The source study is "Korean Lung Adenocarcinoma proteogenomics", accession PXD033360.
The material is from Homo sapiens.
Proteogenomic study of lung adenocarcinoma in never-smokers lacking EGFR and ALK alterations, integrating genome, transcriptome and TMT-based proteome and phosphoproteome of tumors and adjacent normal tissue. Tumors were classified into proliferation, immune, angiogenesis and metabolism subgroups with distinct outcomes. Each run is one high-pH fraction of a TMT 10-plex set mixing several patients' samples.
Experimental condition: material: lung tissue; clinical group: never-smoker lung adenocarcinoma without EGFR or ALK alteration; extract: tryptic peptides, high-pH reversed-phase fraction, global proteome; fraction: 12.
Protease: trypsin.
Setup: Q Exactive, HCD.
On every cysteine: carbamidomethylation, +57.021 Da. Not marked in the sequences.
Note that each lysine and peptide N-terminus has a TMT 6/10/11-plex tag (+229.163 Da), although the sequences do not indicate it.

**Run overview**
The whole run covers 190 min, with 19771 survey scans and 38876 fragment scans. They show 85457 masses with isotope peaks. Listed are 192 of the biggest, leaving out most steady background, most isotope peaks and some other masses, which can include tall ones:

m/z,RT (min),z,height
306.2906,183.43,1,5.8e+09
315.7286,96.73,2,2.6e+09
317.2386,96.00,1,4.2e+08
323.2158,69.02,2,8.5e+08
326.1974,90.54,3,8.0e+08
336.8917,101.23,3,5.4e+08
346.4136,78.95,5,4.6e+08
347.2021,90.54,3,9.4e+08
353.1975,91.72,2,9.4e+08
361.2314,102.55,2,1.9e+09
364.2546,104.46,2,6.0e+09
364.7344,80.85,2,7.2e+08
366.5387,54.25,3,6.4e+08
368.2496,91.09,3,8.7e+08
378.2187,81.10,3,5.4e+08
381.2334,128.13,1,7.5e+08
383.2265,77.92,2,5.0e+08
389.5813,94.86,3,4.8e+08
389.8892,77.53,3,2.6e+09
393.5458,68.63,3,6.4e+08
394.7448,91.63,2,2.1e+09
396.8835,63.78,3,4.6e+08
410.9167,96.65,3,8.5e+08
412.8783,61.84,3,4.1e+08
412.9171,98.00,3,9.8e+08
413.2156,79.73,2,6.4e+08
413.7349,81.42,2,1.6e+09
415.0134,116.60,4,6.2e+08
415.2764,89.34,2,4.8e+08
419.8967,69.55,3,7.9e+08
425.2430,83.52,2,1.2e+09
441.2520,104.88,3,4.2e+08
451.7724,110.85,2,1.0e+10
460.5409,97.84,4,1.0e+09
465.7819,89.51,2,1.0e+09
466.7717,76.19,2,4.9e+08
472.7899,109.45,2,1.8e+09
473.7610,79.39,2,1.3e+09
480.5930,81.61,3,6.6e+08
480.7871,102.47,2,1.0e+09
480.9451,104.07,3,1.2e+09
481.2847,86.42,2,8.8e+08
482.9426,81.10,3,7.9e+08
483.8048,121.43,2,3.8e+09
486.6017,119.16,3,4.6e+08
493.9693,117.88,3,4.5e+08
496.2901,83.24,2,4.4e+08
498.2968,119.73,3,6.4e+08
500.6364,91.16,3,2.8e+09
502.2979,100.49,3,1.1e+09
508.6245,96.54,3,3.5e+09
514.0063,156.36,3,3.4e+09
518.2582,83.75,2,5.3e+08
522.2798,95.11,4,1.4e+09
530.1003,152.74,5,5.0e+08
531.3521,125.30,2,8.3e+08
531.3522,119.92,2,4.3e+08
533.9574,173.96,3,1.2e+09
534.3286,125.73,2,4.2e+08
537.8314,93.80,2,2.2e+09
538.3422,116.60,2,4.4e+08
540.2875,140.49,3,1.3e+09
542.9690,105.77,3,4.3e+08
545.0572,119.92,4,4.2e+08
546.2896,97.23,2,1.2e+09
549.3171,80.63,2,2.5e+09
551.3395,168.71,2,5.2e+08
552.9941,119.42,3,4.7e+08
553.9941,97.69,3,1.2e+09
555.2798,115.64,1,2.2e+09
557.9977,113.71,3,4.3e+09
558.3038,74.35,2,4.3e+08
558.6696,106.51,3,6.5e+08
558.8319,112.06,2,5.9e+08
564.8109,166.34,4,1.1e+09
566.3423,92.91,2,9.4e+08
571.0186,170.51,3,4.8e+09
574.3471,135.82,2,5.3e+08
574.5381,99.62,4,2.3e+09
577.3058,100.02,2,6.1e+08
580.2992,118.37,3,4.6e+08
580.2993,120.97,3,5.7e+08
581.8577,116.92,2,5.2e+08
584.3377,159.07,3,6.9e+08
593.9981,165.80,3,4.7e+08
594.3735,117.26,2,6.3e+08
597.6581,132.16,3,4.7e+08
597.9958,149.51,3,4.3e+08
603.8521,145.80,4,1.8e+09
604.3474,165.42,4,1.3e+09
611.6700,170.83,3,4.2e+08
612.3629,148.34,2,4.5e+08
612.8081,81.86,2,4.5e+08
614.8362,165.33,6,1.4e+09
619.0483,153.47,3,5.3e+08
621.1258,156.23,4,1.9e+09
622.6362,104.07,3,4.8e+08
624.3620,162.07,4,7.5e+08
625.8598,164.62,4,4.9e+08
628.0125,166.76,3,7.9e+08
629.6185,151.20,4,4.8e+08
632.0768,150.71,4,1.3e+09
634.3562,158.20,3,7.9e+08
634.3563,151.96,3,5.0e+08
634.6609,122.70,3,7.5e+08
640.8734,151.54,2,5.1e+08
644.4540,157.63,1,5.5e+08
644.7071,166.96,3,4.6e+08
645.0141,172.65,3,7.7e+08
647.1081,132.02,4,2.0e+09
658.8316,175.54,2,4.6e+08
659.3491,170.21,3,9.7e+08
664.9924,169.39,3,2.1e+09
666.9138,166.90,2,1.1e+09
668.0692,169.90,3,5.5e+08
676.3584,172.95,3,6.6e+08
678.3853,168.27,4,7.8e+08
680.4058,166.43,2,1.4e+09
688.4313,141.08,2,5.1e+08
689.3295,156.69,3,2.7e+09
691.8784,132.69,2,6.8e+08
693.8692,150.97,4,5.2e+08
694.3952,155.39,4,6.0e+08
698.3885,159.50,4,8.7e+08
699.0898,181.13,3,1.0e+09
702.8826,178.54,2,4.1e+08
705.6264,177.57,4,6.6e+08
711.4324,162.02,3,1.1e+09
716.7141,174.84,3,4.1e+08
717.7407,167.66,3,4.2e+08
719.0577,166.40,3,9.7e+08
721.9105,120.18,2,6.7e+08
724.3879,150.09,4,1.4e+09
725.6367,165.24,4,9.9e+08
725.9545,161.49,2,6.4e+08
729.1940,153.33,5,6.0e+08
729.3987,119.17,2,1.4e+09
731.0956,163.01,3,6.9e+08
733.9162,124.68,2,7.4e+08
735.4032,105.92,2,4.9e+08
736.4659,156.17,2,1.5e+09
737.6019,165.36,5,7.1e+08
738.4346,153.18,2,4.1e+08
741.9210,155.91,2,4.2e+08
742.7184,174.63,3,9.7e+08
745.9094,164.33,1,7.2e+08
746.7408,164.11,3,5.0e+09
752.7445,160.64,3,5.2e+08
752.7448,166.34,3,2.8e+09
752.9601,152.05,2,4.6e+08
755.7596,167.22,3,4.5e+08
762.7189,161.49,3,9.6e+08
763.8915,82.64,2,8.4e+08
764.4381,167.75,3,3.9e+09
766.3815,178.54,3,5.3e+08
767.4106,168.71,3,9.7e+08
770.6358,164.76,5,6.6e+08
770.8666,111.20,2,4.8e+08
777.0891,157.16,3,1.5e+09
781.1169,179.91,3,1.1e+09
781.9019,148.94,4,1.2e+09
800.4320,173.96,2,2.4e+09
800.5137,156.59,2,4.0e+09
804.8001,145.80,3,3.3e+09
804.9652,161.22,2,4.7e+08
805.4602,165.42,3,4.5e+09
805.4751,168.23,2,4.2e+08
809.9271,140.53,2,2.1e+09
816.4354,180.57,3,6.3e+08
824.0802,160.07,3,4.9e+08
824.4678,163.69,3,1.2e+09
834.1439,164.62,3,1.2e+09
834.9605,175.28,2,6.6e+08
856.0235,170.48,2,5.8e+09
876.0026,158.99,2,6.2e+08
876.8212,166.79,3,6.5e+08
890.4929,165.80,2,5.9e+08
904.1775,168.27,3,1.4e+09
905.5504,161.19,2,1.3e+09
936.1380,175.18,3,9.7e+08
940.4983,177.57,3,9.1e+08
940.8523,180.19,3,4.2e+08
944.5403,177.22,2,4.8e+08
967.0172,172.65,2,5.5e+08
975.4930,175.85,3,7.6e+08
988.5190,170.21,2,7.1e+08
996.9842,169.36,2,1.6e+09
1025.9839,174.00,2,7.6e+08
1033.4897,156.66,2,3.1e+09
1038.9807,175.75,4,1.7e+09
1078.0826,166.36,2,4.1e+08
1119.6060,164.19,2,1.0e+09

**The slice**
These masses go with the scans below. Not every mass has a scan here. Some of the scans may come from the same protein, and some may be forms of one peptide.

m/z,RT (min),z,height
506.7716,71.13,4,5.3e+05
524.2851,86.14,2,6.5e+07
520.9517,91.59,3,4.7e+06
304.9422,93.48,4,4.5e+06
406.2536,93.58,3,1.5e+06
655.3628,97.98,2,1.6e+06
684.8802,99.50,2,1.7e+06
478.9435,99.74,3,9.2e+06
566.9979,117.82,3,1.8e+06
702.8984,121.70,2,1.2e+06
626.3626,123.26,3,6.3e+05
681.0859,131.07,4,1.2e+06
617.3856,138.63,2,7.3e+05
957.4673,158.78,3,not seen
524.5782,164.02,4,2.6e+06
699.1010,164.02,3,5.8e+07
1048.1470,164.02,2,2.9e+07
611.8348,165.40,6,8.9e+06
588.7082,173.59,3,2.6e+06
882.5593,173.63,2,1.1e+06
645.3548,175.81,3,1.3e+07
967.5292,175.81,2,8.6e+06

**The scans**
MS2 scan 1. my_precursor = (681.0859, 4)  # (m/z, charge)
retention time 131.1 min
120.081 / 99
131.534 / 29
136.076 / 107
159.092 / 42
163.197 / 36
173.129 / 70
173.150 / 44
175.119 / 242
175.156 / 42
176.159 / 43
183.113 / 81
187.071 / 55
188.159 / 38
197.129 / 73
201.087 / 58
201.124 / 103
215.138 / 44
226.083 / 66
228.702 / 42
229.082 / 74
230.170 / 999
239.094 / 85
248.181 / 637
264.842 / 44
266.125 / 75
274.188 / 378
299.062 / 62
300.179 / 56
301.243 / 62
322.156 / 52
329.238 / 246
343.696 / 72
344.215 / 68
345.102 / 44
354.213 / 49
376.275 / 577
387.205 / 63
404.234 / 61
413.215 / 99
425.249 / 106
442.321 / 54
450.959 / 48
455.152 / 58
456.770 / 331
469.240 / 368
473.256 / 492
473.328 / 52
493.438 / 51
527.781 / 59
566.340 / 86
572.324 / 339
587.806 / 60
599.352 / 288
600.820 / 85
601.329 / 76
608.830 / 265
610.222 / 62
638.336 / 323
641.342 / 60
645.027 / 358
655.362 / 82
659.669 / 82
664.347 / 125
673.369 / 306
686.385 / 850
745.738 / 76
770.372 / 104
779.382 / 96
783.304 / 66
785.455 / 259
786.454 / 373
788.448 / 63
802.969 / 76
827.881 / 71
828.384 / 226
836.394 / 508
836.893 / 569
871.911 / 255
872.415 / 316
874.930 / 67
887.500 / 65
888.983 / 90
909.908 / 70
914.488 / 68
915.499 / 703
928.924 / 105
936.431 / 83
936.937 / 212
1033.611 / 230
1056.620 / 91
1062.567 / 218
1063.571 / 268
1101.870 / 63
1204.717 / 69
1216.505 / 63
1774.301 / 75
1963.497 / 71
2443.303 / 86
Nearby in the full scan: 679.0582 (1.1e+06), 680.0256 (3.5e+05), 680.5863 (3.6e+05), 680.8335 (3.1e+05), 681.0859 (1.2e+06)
Fragment matches: 175.12 y1, 274.19 y2, 344.22 b1, 473.26 b2, 572.32 b3, 673.37 b4, 786.45 b5, 915.50 b6, 1062.57 b7, 664.35 b9++, 836.39 b12++, 871.91 b13++, 936.43 b14++, 599.35 y5-CH4SO, 686.39 y6-CH4SO, 785.46 y7-CH4SO, 914.49 y8-CH4SO, 655.36 b4-H2O, 770.37 b11-NH3++, 827.88 b12-NH3++, 887.50 a6, 345.10 int(NDD), 120.08 imm F, 230.17 whole tag, 828.38 b12-NH3++ 13C, 836.89 b12++ 13C, 872.42 b13++ 13C, 936.94 b14++ 13C, 1063.57 b7 13C
Leading candidate: NEVTLEFHQNDDAEVSLM[+15.9949]EVR with an M+1 precursor - 0.90
Protein: FACT complex subunit SSRP1 (SSRP1, Q08945)

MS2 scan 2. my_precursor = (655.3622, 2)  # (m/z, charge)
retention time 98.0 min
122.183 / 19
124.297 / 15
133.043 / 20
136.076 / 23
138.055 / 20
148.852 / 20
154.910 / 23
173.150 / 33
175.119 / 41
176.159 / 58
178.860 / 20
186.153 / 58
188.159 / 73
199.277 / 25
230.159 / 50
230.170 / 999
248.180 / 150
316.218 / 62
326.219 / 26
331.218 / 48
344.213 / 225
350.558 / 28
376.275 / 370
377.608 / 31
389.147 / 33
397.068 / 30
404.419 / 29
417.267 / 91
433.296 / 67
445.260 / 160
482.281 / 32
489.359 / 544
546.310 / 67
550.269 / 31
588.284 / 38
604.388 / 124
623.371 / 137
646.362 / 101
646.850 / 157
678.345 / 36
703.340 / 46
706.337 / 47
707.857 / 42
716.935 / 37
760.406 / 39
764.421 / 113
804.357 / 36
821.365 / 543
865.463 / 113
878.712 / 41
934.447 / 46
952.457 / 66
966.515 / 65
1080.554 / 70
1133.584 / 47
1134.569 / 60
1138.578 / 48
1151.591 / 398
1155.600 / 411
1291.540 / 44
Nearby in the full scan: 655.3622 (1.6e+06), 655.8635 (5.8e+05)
Fragment matches: 376.28 y1, 489.36 y2, 604.39 y3, 764.42 y4, 865.46 y5, 966.52 y6, 344.21 b1, 445.26 b2, 546.31 b3, 706.34 b4, 821.37 b5, 934.45 b6, 316.22 a1, 417.27 a2, 678.35 a4, 646.36 precursor-H2O++, 646.85 precursor-NH3++, 389.15 int(CDL), 133.04 imm C(cam), 230.17 whole tag
Leading candidate: NTTCDLK - 0.99
Protein: Mitogen-activated protein kinase 1 (MAPK1, P28482) (or a close relative)

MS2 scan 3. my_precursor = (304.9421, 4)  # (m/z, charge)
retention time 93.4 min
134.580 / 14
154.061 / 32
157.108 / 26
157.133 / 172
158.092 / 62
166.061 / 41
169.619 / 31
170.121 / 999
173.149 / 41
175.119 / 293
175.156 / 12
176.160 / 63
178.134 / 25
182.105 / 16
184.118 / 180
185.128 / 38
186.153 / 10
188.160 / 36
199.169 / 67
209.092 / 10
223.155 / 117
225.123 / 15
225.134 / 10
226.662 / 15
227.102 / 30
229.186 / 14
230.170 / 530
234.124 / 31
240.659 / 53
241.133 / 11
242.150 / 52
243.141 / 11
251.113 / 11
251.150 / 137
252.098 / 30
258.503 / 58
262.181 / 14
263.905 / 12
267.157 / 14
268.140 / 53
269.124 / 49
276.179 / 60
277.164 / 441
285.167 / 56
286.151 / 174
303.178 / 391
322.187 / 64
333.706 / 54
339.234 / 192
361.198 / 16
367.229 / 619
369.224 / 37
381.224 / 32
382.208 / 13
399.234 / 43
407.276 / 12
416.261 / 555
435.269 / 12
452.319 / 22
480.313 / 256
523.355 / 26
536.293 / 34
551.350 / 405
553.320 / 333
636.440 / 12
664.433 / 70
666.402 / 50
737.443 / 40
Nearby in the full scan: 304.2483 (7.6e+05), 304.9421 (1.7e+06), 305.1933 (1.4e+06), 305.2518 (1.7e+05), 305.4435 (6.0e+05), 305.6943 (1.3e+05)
Fragment matches: 175.12 y1, 303.18 y2, 416.26 y3, 553.32 y4, 277.16 y4++, 666.40 y5, 333.71 y5++, 737.44 y6, 369.22 y6++, 367.23 b1, 184.12 b1++, 480.31 b2, 240.66 b2++, 551.35 b3, 276.18 b3++, 664.43 b4, 157.11 y1-H2O, 158.09 y1-NH3, 285.17 y2-H2O, 286.15 y2-NH3, 399.23 y3-NH3, 536.29 y4-NH3, 339.23 a1, 452.32 a2, 523.36 a3, 636.44 a4, 157.13 int(LA-CO), 185.13 int(LA), 223.16 int(IH-CO), 242.15 int(LQ), 251.15 int(IH), 322.19 int(AIH), 435.27 int(LAIH), 230.17 whole tag
Leading candidate: HLAIHLQR - 0.99
Protein: Aspartyl aminopeptidase (DNPEP, Q9ULA0)

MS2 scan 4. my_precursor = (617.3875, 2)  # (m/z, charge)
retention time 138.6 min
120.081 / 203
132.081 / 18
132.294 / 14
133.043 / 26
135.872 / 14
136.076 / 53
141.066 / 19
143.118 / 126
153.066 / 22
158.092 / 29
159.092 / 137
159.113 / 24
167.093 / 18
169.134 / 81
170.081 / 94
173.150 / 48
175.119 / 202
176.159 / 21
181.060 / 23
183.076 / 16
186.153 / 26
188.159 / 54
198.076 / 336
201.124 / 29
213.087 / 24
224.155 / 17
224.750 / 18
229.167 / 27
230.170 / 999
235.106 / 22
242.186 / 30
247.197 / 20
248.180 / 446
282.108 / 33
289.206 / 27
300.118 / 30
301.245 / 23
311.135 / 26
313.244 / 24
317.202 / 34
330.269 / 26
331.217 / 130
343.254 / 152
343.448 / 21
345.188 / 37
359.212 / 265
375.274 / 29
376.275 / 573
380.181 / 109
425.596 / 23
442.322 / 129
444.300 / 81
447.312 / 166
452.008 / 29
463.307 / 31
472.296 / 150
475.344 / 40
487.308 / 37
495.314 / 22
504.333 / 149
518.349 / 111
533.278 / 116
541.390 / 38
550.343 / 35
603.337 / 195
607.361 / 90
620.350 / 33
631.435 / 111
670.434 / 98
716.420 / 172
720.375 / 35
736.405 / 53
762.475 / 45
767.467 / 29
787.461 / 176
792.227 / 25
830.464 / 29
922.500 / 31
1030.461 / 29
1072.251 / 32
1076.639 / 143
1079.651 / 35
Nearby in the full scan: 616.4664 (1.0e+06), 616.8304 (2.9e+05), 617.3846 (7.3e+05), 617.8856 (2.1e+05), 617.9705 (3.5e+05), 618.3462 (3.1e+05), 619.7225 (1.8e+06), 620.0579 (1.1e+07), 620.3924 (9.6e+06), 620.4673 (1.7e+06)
Fragment matches: 376.28 y1, 447.31 y2, 518.35 y3, 631.44 y4, 762.48 y5, 359.21 b1, 472.30 b2, 603.34 b3, 716.42 b4, 787.46 b5, 331.22 a1, 444.30 a2, 230.17 whole tag
Leading candidate: EIMLAAK - 0.99
Protein: Cytochrome c oxidase subunit 5B, mitochondrial (COX5B, P10606)

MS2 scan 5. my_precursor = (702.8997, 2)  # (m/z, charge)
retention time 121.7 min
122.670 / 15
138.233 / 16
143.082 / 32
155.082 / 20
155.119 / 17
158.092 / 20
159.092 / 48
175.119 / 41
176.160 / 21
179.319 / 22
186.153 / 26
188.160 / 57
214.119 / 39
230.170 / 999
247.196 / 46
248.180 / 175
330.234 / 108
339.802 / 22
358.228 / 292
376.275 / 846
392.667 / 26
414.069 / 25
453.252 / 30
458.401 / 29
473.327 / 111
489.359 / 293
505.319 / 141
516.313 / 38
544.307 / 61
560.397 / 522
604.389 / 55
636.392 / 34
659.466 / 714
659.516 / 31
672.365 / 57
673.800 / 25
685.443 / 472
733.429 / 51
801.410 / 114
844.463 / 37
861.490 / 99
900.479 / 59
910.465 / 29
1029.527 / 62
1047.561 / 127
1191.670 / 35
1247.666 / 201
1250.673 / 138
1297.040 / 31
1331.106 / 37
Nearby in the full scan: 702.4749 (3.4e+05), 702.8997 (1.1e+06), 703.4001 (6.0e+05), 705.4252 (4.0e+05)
Fragment matches: 376.28 y1, 505.32 y2, 604.39 y3, 733.43 y4, 861.49 y5, 1047.56 y6, 358.23 b1, 544.31 b2, 672.37 b3, 801.41 b4, 900.48 b5, 1029.53 b6, 844.46 y5-NH3, 330.23 a1, 516.31 a2, 159.09 imm W, 230.17 whole tag
Leading candidate: QWQEVEK - 0.99
Protein: Calmodulin-regulated spectrin-associated protein 3 (CAMSAP3, Q9P1Y5)

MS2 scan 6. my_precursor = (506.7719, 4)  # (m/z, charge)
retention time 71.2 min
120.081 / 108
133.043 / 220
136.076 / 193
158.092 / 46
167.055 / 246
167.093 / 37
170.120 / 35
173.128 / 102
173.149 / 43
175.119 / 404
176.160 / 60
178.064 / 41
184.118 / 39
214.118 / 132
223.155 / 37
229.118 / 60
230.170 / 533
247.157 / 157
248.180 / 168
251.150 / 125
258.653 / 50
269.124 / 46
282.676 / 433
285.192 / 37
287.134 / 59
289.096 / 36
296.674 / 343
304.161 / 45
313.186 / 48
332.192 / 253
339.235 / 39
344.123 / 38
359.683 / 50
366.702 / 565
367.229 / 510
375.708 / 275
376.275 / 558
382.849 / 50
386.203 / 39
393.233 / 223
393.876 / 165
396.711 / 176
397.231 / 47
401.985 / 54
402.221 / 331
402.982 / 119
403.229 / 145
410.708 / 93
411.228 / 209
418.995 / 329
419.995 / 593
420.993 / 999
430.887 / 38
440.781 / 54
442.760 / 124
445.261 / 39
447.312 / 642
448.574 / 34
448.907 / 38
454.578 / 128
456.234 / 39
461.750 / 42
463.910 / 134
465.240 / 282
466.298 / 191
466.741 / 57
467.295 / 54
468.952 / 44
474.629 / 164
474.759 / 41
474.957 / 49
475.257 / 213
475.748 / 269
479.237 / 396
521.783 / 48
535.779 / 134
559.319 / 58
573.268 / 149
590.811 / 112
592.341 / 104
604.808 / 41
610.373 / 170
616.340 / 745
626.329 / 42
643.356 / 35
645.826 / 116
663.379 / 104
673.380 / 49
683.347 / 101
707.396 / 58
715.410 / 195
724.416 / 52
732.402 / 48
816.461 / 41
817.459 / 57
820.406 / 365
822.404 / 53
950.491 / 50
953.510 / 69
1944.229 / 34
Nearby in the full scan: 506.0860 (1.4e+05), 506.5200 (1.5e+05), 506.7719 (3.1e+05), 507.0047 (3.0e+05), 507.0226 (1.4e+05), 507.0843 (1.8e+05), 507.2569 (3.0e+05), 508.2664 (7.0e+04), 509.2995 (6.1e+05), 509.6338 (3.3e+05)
Fragment matches: 175.12 y1, 304.16 y2, 403.23 y3, 559.32 y5, 616.34 y6, 715.41 y7, 816.46 y8, 953.51 y9, 367.23 b1, 184.12 b1++, 466.30 b2, 626.33 b3, 683.35 b4, 820.41 b5, 410.71 b5++, 479.24 b6++, 535.78 b7++, 158.09 y1-NH3, 287.13 y2-NH3, 386.20 y3-NH3, 645.83 b9-H2O++, 339.24 a1, 214.12 int(VGG), 313.19 int(VGGV), 133.04 imm C(cam), 230.17 whole tag, 817.46 y8 13C
Leading candidate: HVCGHHLHTVGGVVER with an M+1 precursor - 0.99
Protein: RELT-like protein 1 (RELL1, Q8IUW5)

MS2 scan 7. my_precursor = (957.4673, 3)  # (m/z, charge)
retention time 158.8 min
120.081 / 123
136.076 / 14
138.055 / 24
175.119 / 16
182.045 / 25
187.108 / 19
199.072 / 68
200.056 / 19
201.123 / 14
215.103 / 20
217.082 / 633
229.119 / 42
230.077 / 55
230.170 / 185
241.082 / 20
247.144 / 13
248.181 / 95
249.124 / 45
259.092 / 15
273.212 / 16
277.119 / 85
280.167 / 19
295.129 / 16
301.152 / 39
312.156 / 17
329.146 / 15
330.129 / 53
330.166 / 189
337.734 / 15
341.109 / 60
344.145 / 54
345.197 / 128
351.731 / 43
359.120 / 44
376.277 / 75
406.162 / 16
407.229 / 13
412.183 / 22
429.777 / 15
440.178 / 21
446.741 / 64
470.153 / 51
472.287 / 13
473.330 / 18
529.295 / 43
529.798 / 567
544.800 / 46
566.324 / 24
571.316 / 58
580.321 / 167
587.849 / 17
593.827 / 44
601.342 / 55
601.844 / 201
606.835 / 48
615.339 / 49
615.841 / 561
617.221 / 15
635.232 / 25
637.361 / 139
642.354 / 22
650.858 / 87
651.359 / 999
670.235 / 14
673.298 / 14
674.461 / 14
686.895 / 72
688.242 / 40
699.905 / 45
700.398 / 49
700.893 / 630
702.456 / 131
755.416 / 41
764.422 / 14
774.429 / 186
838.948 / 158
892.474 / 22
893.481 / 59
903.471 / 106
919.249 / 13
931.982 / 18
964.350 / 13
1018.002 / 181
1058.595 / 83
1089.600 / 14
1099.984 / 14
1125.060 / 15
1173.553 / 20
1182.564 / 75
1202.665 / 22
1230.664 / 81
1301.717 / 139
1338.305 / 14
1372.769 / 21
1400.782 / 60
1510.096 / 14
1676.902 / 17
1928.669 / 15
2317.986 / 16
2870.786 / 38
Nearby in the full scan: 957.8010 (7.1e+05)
Fragment matches: 345.20 b1, 702.46 b2, 351.73 b2++, 472.29 b5++, 1058.60 b6, 529.80 b6++, 580.32 b7++, 1230.66 b8, 615.84 b8++, 1301.72 b9, 651.36 b9++, 1400.78 b10, 700.89 b10++, 774.43 b11++, 1676.90 b12, 838.95 b12++, 903.47 b13++, 931.98 b14++, 1018.00 b16++, 1125.06 b18++, 1182.56 b19++, 217.08 y2-CH4SO, 330.17 y3-CH4SO, 571.32 b7-H2O++, 606.84 b8-H2O++, 642.35 b9-H2O++, 1173.55 b19-H2O++, 674.46 a2, 187.11 int(DV-CO), 201.12 int(DL-CO), 215.10 int(DV), 229.12 int(DL), 230.08 int(GGD), 241.08 int(EE-H2O), 247.14 int(VF), 249.12 int(FE-CO), 259.09 int(EE), 277.12 int(FE), 329.15 int(GGDV), 330.13 int(DVD), 344.15 int(DDL), 359.12 int(EGGD), 406.16 int(FEE), 120.08 imm F, 230.17 whole tag
Leading candidate: DKPSGDTAAVFEEGGDVDDLLDM[+15.9949] - 0.90
Protein: X-ray repair cross-complementing protein 5 (XRCC5, P13010)

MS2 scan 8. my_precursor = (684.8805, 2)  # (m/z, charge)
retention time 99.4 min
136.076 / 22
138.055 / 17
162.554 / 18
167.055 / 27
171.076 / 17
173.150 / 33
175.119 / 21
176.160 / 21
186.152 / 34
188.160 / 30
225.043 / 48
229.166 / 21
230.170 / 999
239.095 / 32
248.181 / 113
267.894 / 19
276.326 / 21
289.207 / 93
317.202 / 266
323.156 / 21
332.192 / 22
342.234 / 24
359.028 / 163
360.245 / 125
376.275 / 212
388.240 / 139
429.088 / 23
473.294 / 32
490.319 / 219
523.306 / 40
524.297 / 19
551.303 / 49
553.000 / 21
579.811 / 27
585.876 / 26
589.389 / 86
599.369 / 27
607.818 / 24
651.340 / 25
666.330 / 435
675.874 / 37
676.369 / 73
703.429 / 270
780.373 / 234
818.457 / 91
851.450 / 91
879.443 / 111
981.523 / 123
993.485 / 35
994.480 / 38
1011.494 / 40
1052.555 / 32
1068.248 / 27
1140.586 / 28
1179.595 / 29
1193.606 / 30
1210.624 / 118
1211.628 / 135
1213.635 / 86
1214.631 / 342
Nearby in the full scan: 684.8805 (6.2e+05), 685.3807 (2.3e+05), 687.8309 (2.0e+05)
Fragment matches: 376.28 y1, 490.32 y2, 589.39 y3, 703.43 y4, 818.46 y5, 981.52 y6, 1052.56 y7, 317.20 b1, 388.24 b2, 551.30 b3, 666.33 b4, 780.37 b5, 879.44 b6, 993.49 b7, 473.29 y2-NH3, 289.21 a1, 360.25 a2, 523.31 a3, 851.45 a6, 675.87 precursor-H2O++, 676.37 precursor-NH3++, 136.08 imm Y, 230.17 whole tag, 994.48 b7 13C
Leading candidate: SAYDNVNK - 0.99
Protein: Mitogen-activated protein kinase 1 (MAPK1, P28482)

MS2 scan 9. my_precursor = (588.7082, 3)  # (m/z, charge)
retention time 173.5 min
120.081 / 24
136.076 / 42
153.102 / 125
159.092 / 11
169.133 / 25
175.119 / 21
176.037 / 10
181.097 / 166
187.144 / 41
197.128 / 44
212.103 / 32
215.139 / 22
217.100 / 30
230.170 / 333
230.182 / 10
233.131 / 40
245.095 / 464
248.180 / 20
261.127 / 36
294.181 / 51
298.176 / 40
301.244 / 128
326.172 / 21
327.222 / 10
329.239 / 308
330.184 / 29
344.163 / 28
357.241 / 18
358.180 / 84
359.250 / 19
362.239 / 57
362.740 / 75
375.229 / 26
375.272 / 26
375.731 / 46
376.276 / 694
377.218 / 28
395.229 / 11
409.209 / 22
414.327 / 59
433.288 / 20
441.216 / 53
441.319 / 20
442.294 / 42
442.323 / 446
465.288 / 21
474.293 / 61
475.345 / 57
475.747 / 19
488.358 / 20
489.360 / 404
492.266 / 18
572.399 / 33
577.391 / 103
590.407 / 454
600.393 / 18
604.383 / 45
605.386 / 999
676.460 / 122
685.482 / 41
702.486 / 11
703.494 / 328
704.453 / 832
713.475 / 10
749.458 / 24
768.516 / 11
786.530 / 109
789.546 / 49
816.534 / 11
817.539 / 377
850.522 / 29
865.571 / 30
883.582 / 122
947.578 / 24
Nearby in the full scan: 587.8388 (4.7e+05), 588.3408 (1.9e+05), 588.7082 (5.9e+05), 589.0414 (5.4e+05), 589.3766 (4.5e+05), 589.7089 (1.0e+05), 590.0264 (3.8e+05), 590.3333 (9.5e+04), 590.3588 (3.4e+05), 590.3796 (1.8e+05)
Fragment matches: 376.28 y1, 489.36 y2, 590.41 y3, 703.49 y4, 850.52 y5, 947.58 y6, 474.29 y6++, 329.24 b1, 442.32 b2, 605.39 b3, 704.45 b4, 817.54 b5, 359.25 y1-NH3, 572.40 y3-H2O, 685.48 y4-H2O, 786.53 y5-CH4SO, 883.58 y6-CH4SO, 442.29 y6-CH4SO++, 465.29 y6-H2O++, 301.24 a1, 414.33 a2, 577.39 a3, 676.46 a4, 789.55 a5, 187.14 int(LT-CO), 197.13 int(LT-H2O), 215.14 int(LT), 217.10 int(PM[+15.9949]-CO), 233.13 int(M[+15.9949]L-CO), 245.10 int(PM[+15.9949]), 261.13 int(M[+15.9949]L), 358.18 int(LPM[+15.9949]), 136.08 imm Y, 230.17 whole tag
Leading candidate: VIYVLPM[+15.9949]LTIK - 0.99
Protein: Leucine--tRNA ligase, cytoplasmic (LARS1, Q9P2J5)

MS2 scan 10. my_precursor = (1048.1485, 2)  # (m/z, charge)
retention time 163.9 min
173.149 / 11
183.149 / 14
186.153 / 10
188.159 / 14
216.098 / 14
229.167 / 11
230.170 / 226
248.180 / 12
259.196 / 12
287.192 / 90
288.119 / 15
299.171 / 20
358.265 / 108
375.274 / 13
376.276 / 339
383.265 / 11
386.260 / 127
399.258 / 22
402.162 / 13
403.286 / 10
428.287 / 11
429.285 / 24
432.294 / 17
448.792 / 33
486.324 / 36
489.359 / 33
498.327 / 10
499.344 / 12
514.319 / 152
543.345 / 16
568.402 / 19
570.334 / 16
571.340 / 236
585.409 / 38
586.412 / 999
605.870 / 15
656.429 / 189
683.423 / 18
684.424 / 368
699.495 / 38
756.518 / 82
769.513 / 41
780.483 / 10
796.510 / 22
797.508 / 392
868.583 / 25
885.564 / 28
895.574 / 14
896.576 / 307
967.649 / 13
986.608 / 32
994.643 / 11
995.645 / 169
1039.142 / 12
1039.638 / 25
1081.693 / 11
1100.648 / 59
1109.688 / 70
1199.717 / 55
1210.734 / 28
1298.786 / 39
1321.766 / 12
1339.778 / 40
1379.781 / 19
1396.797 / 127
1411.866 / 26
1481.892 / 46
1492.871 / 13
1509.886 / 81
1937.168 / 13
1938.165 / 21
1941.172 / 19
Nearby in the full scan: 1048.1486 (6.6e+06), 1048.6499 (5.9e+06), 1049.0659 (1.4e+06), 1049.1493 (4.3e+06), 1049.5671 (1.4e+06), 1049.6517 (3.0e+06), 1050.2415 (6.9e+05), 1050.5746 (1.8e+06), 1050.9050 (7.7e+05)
Fragment matches: 376.28 y1, 489.36 y2, 586.41 y3, 699.50 y4, 756.52 y5, 885.56 y6, 986.61 y7, 1100.65 y8, 1199.72 y9, 1298.79 y10, 1411.87 y11, 287.19 b1, 386.26 b2, 514.32 b3, 571.34 b4, 684.42 b5, 797.51 b6, 896.58 b7, 995.65 b8, 1109.69 b9, 1210.73 b10, 1339.78 b11, 1396.80 b12, 1509.89 b13, 568.40 y3-H2O, 780.48 b6-NH3, 1321.77 b11-H2O, 1379.78 b12-NH3, 259.20 a1, 358.27 a2, 486.32 a3, 543.35 a4, 656.43 a5, 769.51 a6, 868.58 a7, 967.65 a8, 1081.69 a9, 1481.89 a13, 1039.14 precursor-H2O++, 1039.64 precursor-NH3++, 216.10 int(NT), 288.12 int(TEG), 299.17 int(QGI), 383.27 int(GIIV), 402.16 int(NTEG), 230.17 whole tag
Leading candidate: GVQGIIVVNTEGIPIK - 0.99
Protein: Dynein light chain roadblock-type 1 (DYNLRB1, Q9NP97)

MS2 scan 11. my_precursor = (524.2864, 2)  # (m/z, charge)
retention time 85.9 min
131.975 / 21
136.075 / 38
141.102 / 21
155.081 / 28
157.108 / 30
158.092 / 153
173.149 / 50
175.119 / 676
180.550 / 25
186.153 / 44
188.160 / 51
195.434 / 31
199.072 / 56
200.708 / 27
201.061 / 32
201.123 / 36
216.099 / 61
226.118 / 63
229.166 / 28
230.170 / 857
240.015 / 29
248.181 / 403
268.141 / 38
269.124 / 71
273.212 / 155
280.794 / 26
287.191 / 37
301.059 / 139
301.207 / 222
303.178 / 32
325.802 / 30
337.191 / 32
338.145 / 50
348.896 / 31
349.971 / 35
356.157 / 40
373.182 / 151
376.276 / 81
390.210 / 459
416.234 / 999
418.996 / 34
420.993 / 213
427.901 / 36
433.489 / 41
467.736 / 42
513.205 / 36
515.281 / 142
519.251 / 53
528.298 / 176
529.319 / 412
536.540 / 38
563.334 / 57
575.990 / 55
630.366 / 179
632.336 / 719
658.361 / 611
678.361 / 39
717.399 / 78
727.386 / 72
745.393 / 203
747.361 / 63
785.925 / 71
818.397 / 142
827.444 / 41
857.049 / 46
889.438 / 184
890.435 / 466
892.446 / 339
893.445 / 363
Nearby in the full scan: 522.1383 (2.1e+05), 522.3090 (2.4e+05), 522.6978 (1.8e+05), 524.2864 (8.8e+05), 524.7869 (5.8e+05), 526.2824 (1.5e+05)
Fragment matches: 175.12 y1, 303.18 y2, 390.21 y3, 519.25 y4, 632.34 y5, 747.36 y6, 301.21 b1, 416.23 b2, 529.32 b3, 658.36 b4, 745.39 b5, 157.11 y1-H2O, 158.09 y1-NH3, 373.18 y3-NH3, 727.39 b5-H2O, 273.21 a1, 630.37 a4, 717.40 a5, 515.28 precursor-H2O++, 216.10 int(SQ), 230.17 whole tag
Leading candidate: ADLESQR - 0.99
Protein: Ras-related protein R-Ras (RRAS, P10301)

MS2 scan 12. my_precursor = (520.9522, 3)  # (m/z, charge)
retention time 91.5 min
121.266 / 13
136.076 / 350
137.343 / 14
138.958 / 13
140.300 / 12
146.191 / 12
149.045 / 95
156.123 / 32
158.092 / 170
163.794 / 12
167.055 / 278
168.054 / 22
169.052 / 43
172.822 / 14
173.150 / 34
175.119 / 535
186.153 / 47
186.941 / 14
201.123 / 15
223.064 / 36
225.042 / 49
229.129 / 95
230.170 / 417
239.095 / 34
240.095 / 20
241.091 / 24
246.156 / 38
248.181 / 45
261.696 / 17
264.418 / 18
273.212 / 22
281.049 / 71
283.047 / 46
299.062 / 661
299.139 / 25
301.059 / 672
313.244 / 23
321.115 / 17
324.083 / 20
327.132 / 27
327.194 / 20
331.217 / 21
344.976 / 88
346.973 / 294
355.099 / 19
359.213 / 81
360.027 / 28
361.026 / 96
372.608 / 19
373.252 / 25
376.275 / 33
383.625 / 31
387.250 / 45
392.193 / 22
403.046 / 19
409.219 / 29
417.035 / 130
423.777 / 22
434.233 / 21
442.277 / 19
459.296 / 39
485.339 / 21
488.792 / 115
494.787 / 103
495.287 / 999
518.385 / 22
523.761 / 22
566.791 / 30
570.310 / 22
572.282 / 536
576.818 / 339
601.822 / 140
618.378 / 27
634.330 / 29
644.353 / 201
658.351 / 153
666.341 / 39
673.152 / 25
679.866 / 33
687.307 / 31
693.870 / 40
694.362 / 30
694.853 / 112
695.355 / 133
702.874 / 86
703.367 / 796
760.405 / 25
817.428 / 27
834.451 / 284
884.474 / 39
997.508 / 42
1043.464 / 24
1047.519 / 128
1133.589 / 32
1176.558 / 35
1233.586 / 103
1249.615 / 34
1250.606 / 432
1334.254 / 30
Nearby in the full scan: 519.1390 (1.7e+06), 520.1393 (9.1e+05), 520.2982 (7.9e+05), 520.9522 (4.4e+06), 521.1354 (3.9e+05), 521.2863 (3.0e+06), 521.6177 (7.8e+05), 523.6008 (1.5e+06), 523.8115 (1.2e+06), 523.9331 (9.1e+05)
Fragment matches: 175.12 y1, 246.16 y2, 409.22 y3, 572.28 y4, 687.31 y5, 601.82 y8++, 359.21 b1, 387.25 b3++, 495.29 b5++, 576.82 b6++, 658.35 b7++, 693.87 b8++, 158.09 y1-NH3, 229.13 y2-NH3, 392.19 y3-NH3, 331.22 a1, 136.08 imm Y, 230.17 whole tag
Leading candidate: EGKTDYYAR - 0.99
Protein: Large ribosomal subunit protein uL18 (RPL5, P46777)

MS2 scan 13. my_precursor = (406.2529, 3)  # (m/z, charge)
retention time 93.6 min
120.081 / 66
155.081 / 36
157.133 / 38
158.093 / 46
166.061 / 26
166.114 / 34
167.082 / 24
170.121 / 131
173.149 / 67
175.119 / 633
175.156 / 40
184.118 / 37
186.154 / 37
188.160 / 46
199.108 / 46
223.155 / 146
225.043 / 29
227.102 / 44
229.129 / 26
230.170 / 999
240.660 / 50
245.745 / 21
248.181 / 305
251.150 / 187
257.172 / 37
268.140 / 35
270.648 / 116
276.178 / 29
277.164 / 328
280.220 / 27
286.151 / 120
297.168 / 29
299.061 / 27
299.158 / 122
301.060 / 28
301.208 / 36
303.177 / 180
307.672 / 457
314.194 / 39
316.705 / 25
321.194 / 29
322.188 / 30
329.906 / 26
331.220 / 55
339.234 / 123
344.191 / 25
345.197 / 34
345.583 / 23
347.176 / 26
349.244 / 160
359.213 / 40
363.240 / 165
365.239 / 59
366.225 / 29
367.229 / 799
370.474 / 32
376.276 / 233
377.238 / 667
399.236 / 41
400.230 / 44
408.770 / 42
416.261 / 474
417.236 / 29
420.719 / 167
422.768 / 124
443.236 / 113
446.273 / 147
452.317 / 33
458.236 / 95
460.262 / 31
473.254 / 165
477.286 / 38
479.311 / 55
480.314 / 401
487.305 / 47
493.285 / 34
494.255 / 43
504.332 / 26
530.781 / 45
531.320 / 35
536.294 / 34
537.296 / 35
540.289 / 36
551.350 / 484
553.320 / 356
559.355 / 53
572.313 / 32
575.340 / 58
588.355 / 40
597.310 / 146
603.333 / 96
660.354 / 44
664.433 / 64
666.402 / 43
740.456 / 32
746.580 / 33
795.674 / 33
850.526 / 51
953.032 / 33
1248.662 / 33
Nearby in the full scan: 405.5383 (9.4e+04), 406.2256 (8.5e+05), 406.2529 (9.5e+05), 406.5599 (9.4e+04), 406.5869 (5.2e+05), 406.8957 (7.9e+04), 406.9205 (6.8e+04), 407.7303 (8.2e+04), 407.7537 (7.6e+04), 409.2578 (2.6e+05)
The same neutral mass as scan 3, at another charge and at about the same time. Shared peaks include scan 3's b3++, b4, y1, y2, y3, y4, y4++ and y5.
Fragment matches: 175.12 y1, 303.18 y2, 416.26 y3, 553.32 y4, 277.16 y4++, 666.40 y5, 850.53 y7, 367.23 b1, 184.12 b1++, 480.31 b2, 240.66 b2++, 551.35 b3, 276.18 b3++, 664.43 b4, 158.09 y1-NH3, 286.15 y2-NH3, 399.24 y3-NH3, 536.29 y4-NH3, 339.23 a1, 452.32 a2, 322.19 int(AIH), 230.17 whole tag
Leading candidate: HLAIHLQR - 0.99
Protein: Aspartyl aminopeptidase (DNPEP, Q9ULA0)

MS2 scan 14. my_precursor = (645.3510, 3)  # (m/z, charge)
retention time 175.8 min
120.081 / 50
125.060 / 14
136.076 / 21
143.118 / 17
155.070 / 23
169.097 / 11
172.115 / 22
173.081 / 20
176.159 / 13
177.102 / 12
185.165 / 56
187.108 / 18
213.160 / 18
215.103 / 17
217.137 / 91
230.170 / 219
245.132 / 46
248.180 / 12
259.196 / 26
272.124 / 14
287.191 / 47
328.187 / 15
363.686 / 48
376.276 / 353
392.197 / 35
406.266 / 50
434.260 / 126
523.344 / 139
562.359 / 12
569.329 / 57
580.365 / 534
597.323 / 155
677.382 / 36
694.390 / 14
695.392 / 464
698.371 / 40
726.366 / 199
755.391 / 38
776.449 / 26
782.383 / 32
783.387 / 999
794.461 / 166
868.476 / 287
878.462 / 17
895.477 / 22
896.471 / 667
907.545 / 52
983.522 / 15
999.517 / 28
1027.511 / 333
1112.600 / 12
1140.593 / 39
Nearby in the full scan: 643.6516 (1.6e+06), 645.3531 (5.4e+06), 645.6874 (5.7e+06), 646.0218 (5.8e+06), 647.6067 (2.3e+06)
Fragment matches: 376.28 y1, 523.34 y2, 580.37 y3, 695.39 y4, 794.46 y5, 907.55 y6, 287.19 b1, 434.26 b2, 597.32 b3, 726.37 b4, 783.39 b5, 896.47 b6, 1027.51 b7, 1140.59 b8, 562.36 y3-H2O, 677.38 y4-H2O, 776.45 y5-H2O, 878.46 b6-H2O, 259.20 a1, 406.27 a2, 569.33 a3, 698.37 a4, 755.39 a5, 868.48 a6, 999.52 a7, 1112.60 a8, 185.17 int(LV-CO), 187.11 int(VD-CO), 213.16 int(LV), 215.10 int(VD), 217.14 int(IM-CO), 245.13 int(IM), 272.12 int(VDG), 328.19 int(LVD), 120.08 imm F, 136.08 imm Y, 230.17 whole tag
Leading candidate: GFYEGIMLVDGFK - 0.90
Protein: Leucine--tRNA ligase, cytoplasmic (LARS1, Q9P2J5)

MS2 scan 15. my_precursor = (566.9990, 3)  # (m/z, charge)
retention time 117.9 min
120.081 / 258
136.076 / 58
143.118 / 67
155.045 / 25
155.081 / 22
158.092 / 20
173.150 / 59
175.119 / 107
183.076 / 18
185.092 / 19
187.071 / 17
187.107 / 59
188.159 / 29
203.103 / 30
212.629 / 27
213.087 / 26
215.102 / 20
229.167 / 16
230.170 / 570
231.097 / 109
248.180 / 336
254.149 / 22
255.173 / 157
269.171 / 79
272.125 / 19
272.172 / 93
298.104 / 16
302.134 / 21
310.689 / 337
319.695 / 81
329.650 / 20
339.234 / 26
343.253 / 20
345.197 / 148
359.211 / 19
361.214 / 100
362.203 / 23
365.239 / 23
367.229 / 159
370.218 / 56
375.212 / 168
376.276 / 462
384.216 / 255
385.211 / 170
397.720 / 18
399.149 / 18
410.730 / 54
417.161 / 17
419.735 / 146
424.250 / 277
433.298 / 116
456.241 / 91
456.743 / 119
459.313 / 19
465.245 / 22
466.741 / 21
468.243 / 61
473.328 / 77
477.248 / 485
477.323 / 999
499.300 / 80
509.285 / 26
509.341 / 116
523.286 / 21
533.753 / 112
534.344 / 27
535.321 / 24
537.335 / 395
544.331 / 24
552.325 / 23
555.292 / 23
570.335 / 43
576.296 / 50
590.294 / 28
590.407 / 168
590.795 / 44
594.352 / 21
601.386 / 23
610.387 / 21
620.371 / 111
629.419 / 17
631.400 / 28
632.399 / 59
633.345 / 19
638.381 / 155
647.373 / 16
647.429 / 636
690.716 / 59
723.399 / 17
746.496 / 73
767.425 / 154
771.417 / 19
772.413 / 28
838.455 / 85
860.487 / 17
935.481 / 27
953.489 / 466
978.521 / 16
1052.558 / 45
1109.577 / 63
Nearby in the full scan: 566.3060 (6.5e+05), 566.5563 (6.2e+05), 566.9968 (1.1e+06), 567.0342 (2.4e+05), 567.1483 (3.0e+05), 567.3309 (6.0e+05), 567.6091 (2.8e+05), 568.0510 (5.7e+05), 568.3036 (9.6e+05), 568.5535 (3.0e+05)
Fragment matches: 376.28 y1, 477.32 y2, 590.41 y3, 647.43 y4, 746.50 y5, 367.23 b1, 424.25 b2, 212.63 b2++, 537.34 b3, 269.17 b3++, 638.38 b4, 319.70 b4++, 767.43 b5, 384.22 b5++, 838.46 b6, 419.74 b6++, 953.49 b7, 477.25 b7++, 1052.56 b8, 1109.58 b9, 555.29 b9++, 459.31 y2-H2O, 629.42 y4-H2O, 365.24 y5-NH3++, 620.37 b4-H2O, 310.69 b4-H2O++, 375.21 b5-H2O++, 410.73 b6-H2O++, 935.48 b7-H2O, 468.24 b7-H2O++, 339.23 a1, 509.34 a3, 610.39 a4, 187.07 int(AD), 187.11 int(DV-CO), 203.10 int(TE-CO), 213.09 int(TE-H2O), 215.10 int(DV), 231.10 int(TE), 272.13 int(DVG), 302.13 int(TEA), 385.21 int(DVGI), 417.16 int(TEAD), 230.17 whole tag
Leading candidate: HGLTEADVGITK - 0.99
Protein: Pseudouridylate synthase 7 homolog (PUS7, Q96PZ0)

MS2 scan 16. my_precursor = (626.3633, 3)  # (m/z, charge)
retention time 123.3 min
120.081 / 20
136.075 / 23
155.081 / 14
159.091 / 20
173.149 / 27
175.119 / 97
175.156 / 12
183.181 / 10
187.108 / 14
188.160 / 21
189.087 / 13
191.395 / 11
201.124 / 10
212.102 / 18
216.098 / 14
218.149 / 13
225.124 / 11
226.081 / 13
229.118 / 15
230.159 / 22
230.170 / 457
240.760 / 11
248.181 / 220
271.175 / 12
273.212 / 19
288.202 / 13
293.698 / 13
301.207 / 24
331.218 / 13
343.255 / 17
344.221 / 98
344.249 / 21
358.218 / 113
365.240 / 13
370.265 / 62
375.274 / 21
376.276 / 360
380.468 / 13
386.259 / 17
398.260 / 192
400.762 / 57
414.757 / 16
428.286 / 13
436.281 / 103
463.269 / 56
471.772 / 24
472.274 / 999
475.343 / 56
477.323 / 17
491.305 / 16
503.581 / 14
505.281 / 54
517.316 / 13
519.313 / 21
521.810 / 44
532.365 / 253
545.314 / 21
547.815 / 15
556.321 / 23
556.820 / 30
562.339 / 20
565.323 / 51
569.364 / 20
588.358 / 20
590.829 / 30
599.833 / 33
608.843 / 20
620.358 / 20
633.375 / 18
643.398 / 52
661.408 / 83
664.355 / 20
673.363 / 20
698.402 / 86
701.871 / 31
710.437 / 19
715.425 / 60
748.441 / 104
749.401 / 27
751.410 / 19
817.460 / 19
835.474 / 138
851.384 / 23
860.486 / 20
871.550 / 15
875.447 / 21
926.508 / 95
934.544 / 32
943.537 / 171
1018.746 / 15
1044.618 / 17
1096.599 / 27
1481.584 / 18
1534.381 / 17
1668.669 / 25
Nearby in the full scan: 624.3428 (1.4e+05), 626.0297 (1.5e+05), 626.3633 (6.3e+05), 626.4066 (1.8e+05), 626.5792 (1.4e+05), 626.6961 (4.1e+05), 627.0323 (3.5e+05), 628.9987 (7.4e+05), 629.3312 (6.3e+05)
Fragment matches: 376.28 y1, 475.34 y2, 532.37 y3, 661.41 y4, 748.44 y5, 835.47 y6, 934.54 y7, 293.70 b3++, 715.43 b4, 358.22 b4++, 414.76 b5++, 943.54 b6, 472.27 b6++, 521.81 b7++, 565.32 b8++, 608.84 b9++, 673.36 b10++, 701.87 b11++, 751.41 b12++, 643.40 y4-H2O, 817.46 y6-H2O, 569.36 b3-NH3, 698.40 b4-NH3, 926.51 b6-NH3, 463.27 b6-H2O++, 556.32 b8-H2O++, 556.82 b8-NH3++, 599.83 b9-H2O++, 664.36 b10-H2O++, 620.36 precursor-H2O+++, 187.11 int(VS), 201.12 int(LS), 229.12 int(ID), 230.17 whole tag
Leading candidate: RLSEIDVSSEGVK - 0.99
Protein: EF-hand domain-containing protein D2 (EFHD2, Q96C19)

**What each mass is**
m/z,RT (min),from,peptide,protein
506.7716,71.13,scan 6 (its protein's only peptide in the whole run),HVCGHHLHTVGGVVER with an M+1 precursor,RELL1 (rests on one peptide)
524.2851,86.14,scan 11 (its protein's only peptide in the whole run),ADLESQR,RRAS (rests on one peptide)
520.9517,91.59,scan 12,EGKTDYYAR,RPL5
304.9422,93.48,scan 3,HLAIHLQR,DNPEP
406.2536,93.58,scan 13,HLAIHLQR,DNPEP
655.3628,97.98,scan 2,NTTCDLK,MAPK1 (or a close relative)
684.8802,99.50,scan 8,SAYDNVNK,MAPK1
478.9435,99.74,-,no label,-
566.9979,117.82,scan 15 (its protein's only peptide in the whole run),HGLTEADVGITK,PUS7 (rests on one peptide)
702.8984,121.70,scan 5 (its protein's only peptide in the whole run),QWQEVEK,CAMSAP3 (rests on one peptide)
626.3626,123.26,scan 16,RLSEIDVSSEGVK,EFHD2
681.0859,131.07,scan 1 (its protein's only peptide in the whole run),NEVTLEFHQNDDAEVSLM[+15.9949]EVR with an M+1 precursor,SSRP1 (rests on one peptide)
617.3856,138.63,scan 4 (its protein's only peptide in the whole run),EIMLAAK,COX5B (rests on one peptide)
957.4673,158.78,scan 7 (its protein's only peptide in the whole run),DKPSGDTAAVFEEGGDVDDLLDM[+15.9949],XRCC5 (rests on one peptide)
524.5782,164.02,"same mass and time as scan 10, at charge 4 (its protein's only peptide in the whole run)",GVQGIIVVNTEGIPIK,DYNLRB1 (rests on one peptide)
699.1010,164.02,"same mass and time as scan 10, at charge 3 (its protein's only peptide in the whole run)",GVQGIIVVNTEGIPIK,DYNLRB1 (rests on one peptide)
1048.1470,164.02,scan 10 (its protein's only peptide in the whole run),GVQGIIVVNTEGIPIK,DYNLRB1 (rests on one peptide)
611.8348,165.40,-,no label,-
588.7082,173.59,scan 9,VIYVLPM[+15.9949]LTIK,LARS1
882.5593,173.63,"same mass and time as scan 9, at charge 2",VIYVLPM[+15.9949]LTIK,LARS1
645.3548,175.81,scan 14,GFYEGIMLVDGFK,LARS1
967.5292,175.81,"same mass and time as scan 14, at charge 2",GFYEGIMLVDGFK,LARS1

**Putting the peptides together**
- Scans 2 and 8: 2 peptides of Mitogen-activated protein kinase 1 (MAPK1, P28482). These scans cover residues 41-48 and 158-164 of its 360 residues. 1 of the peptides could also come from a close relative.
- Scans 9 and 14: 2 peptides of Leucine--tRNA ligase, cytoplasmic (LARS1, Q9P2J5). These scans cover residues 371-381 and 471-483 of its 1176 residues.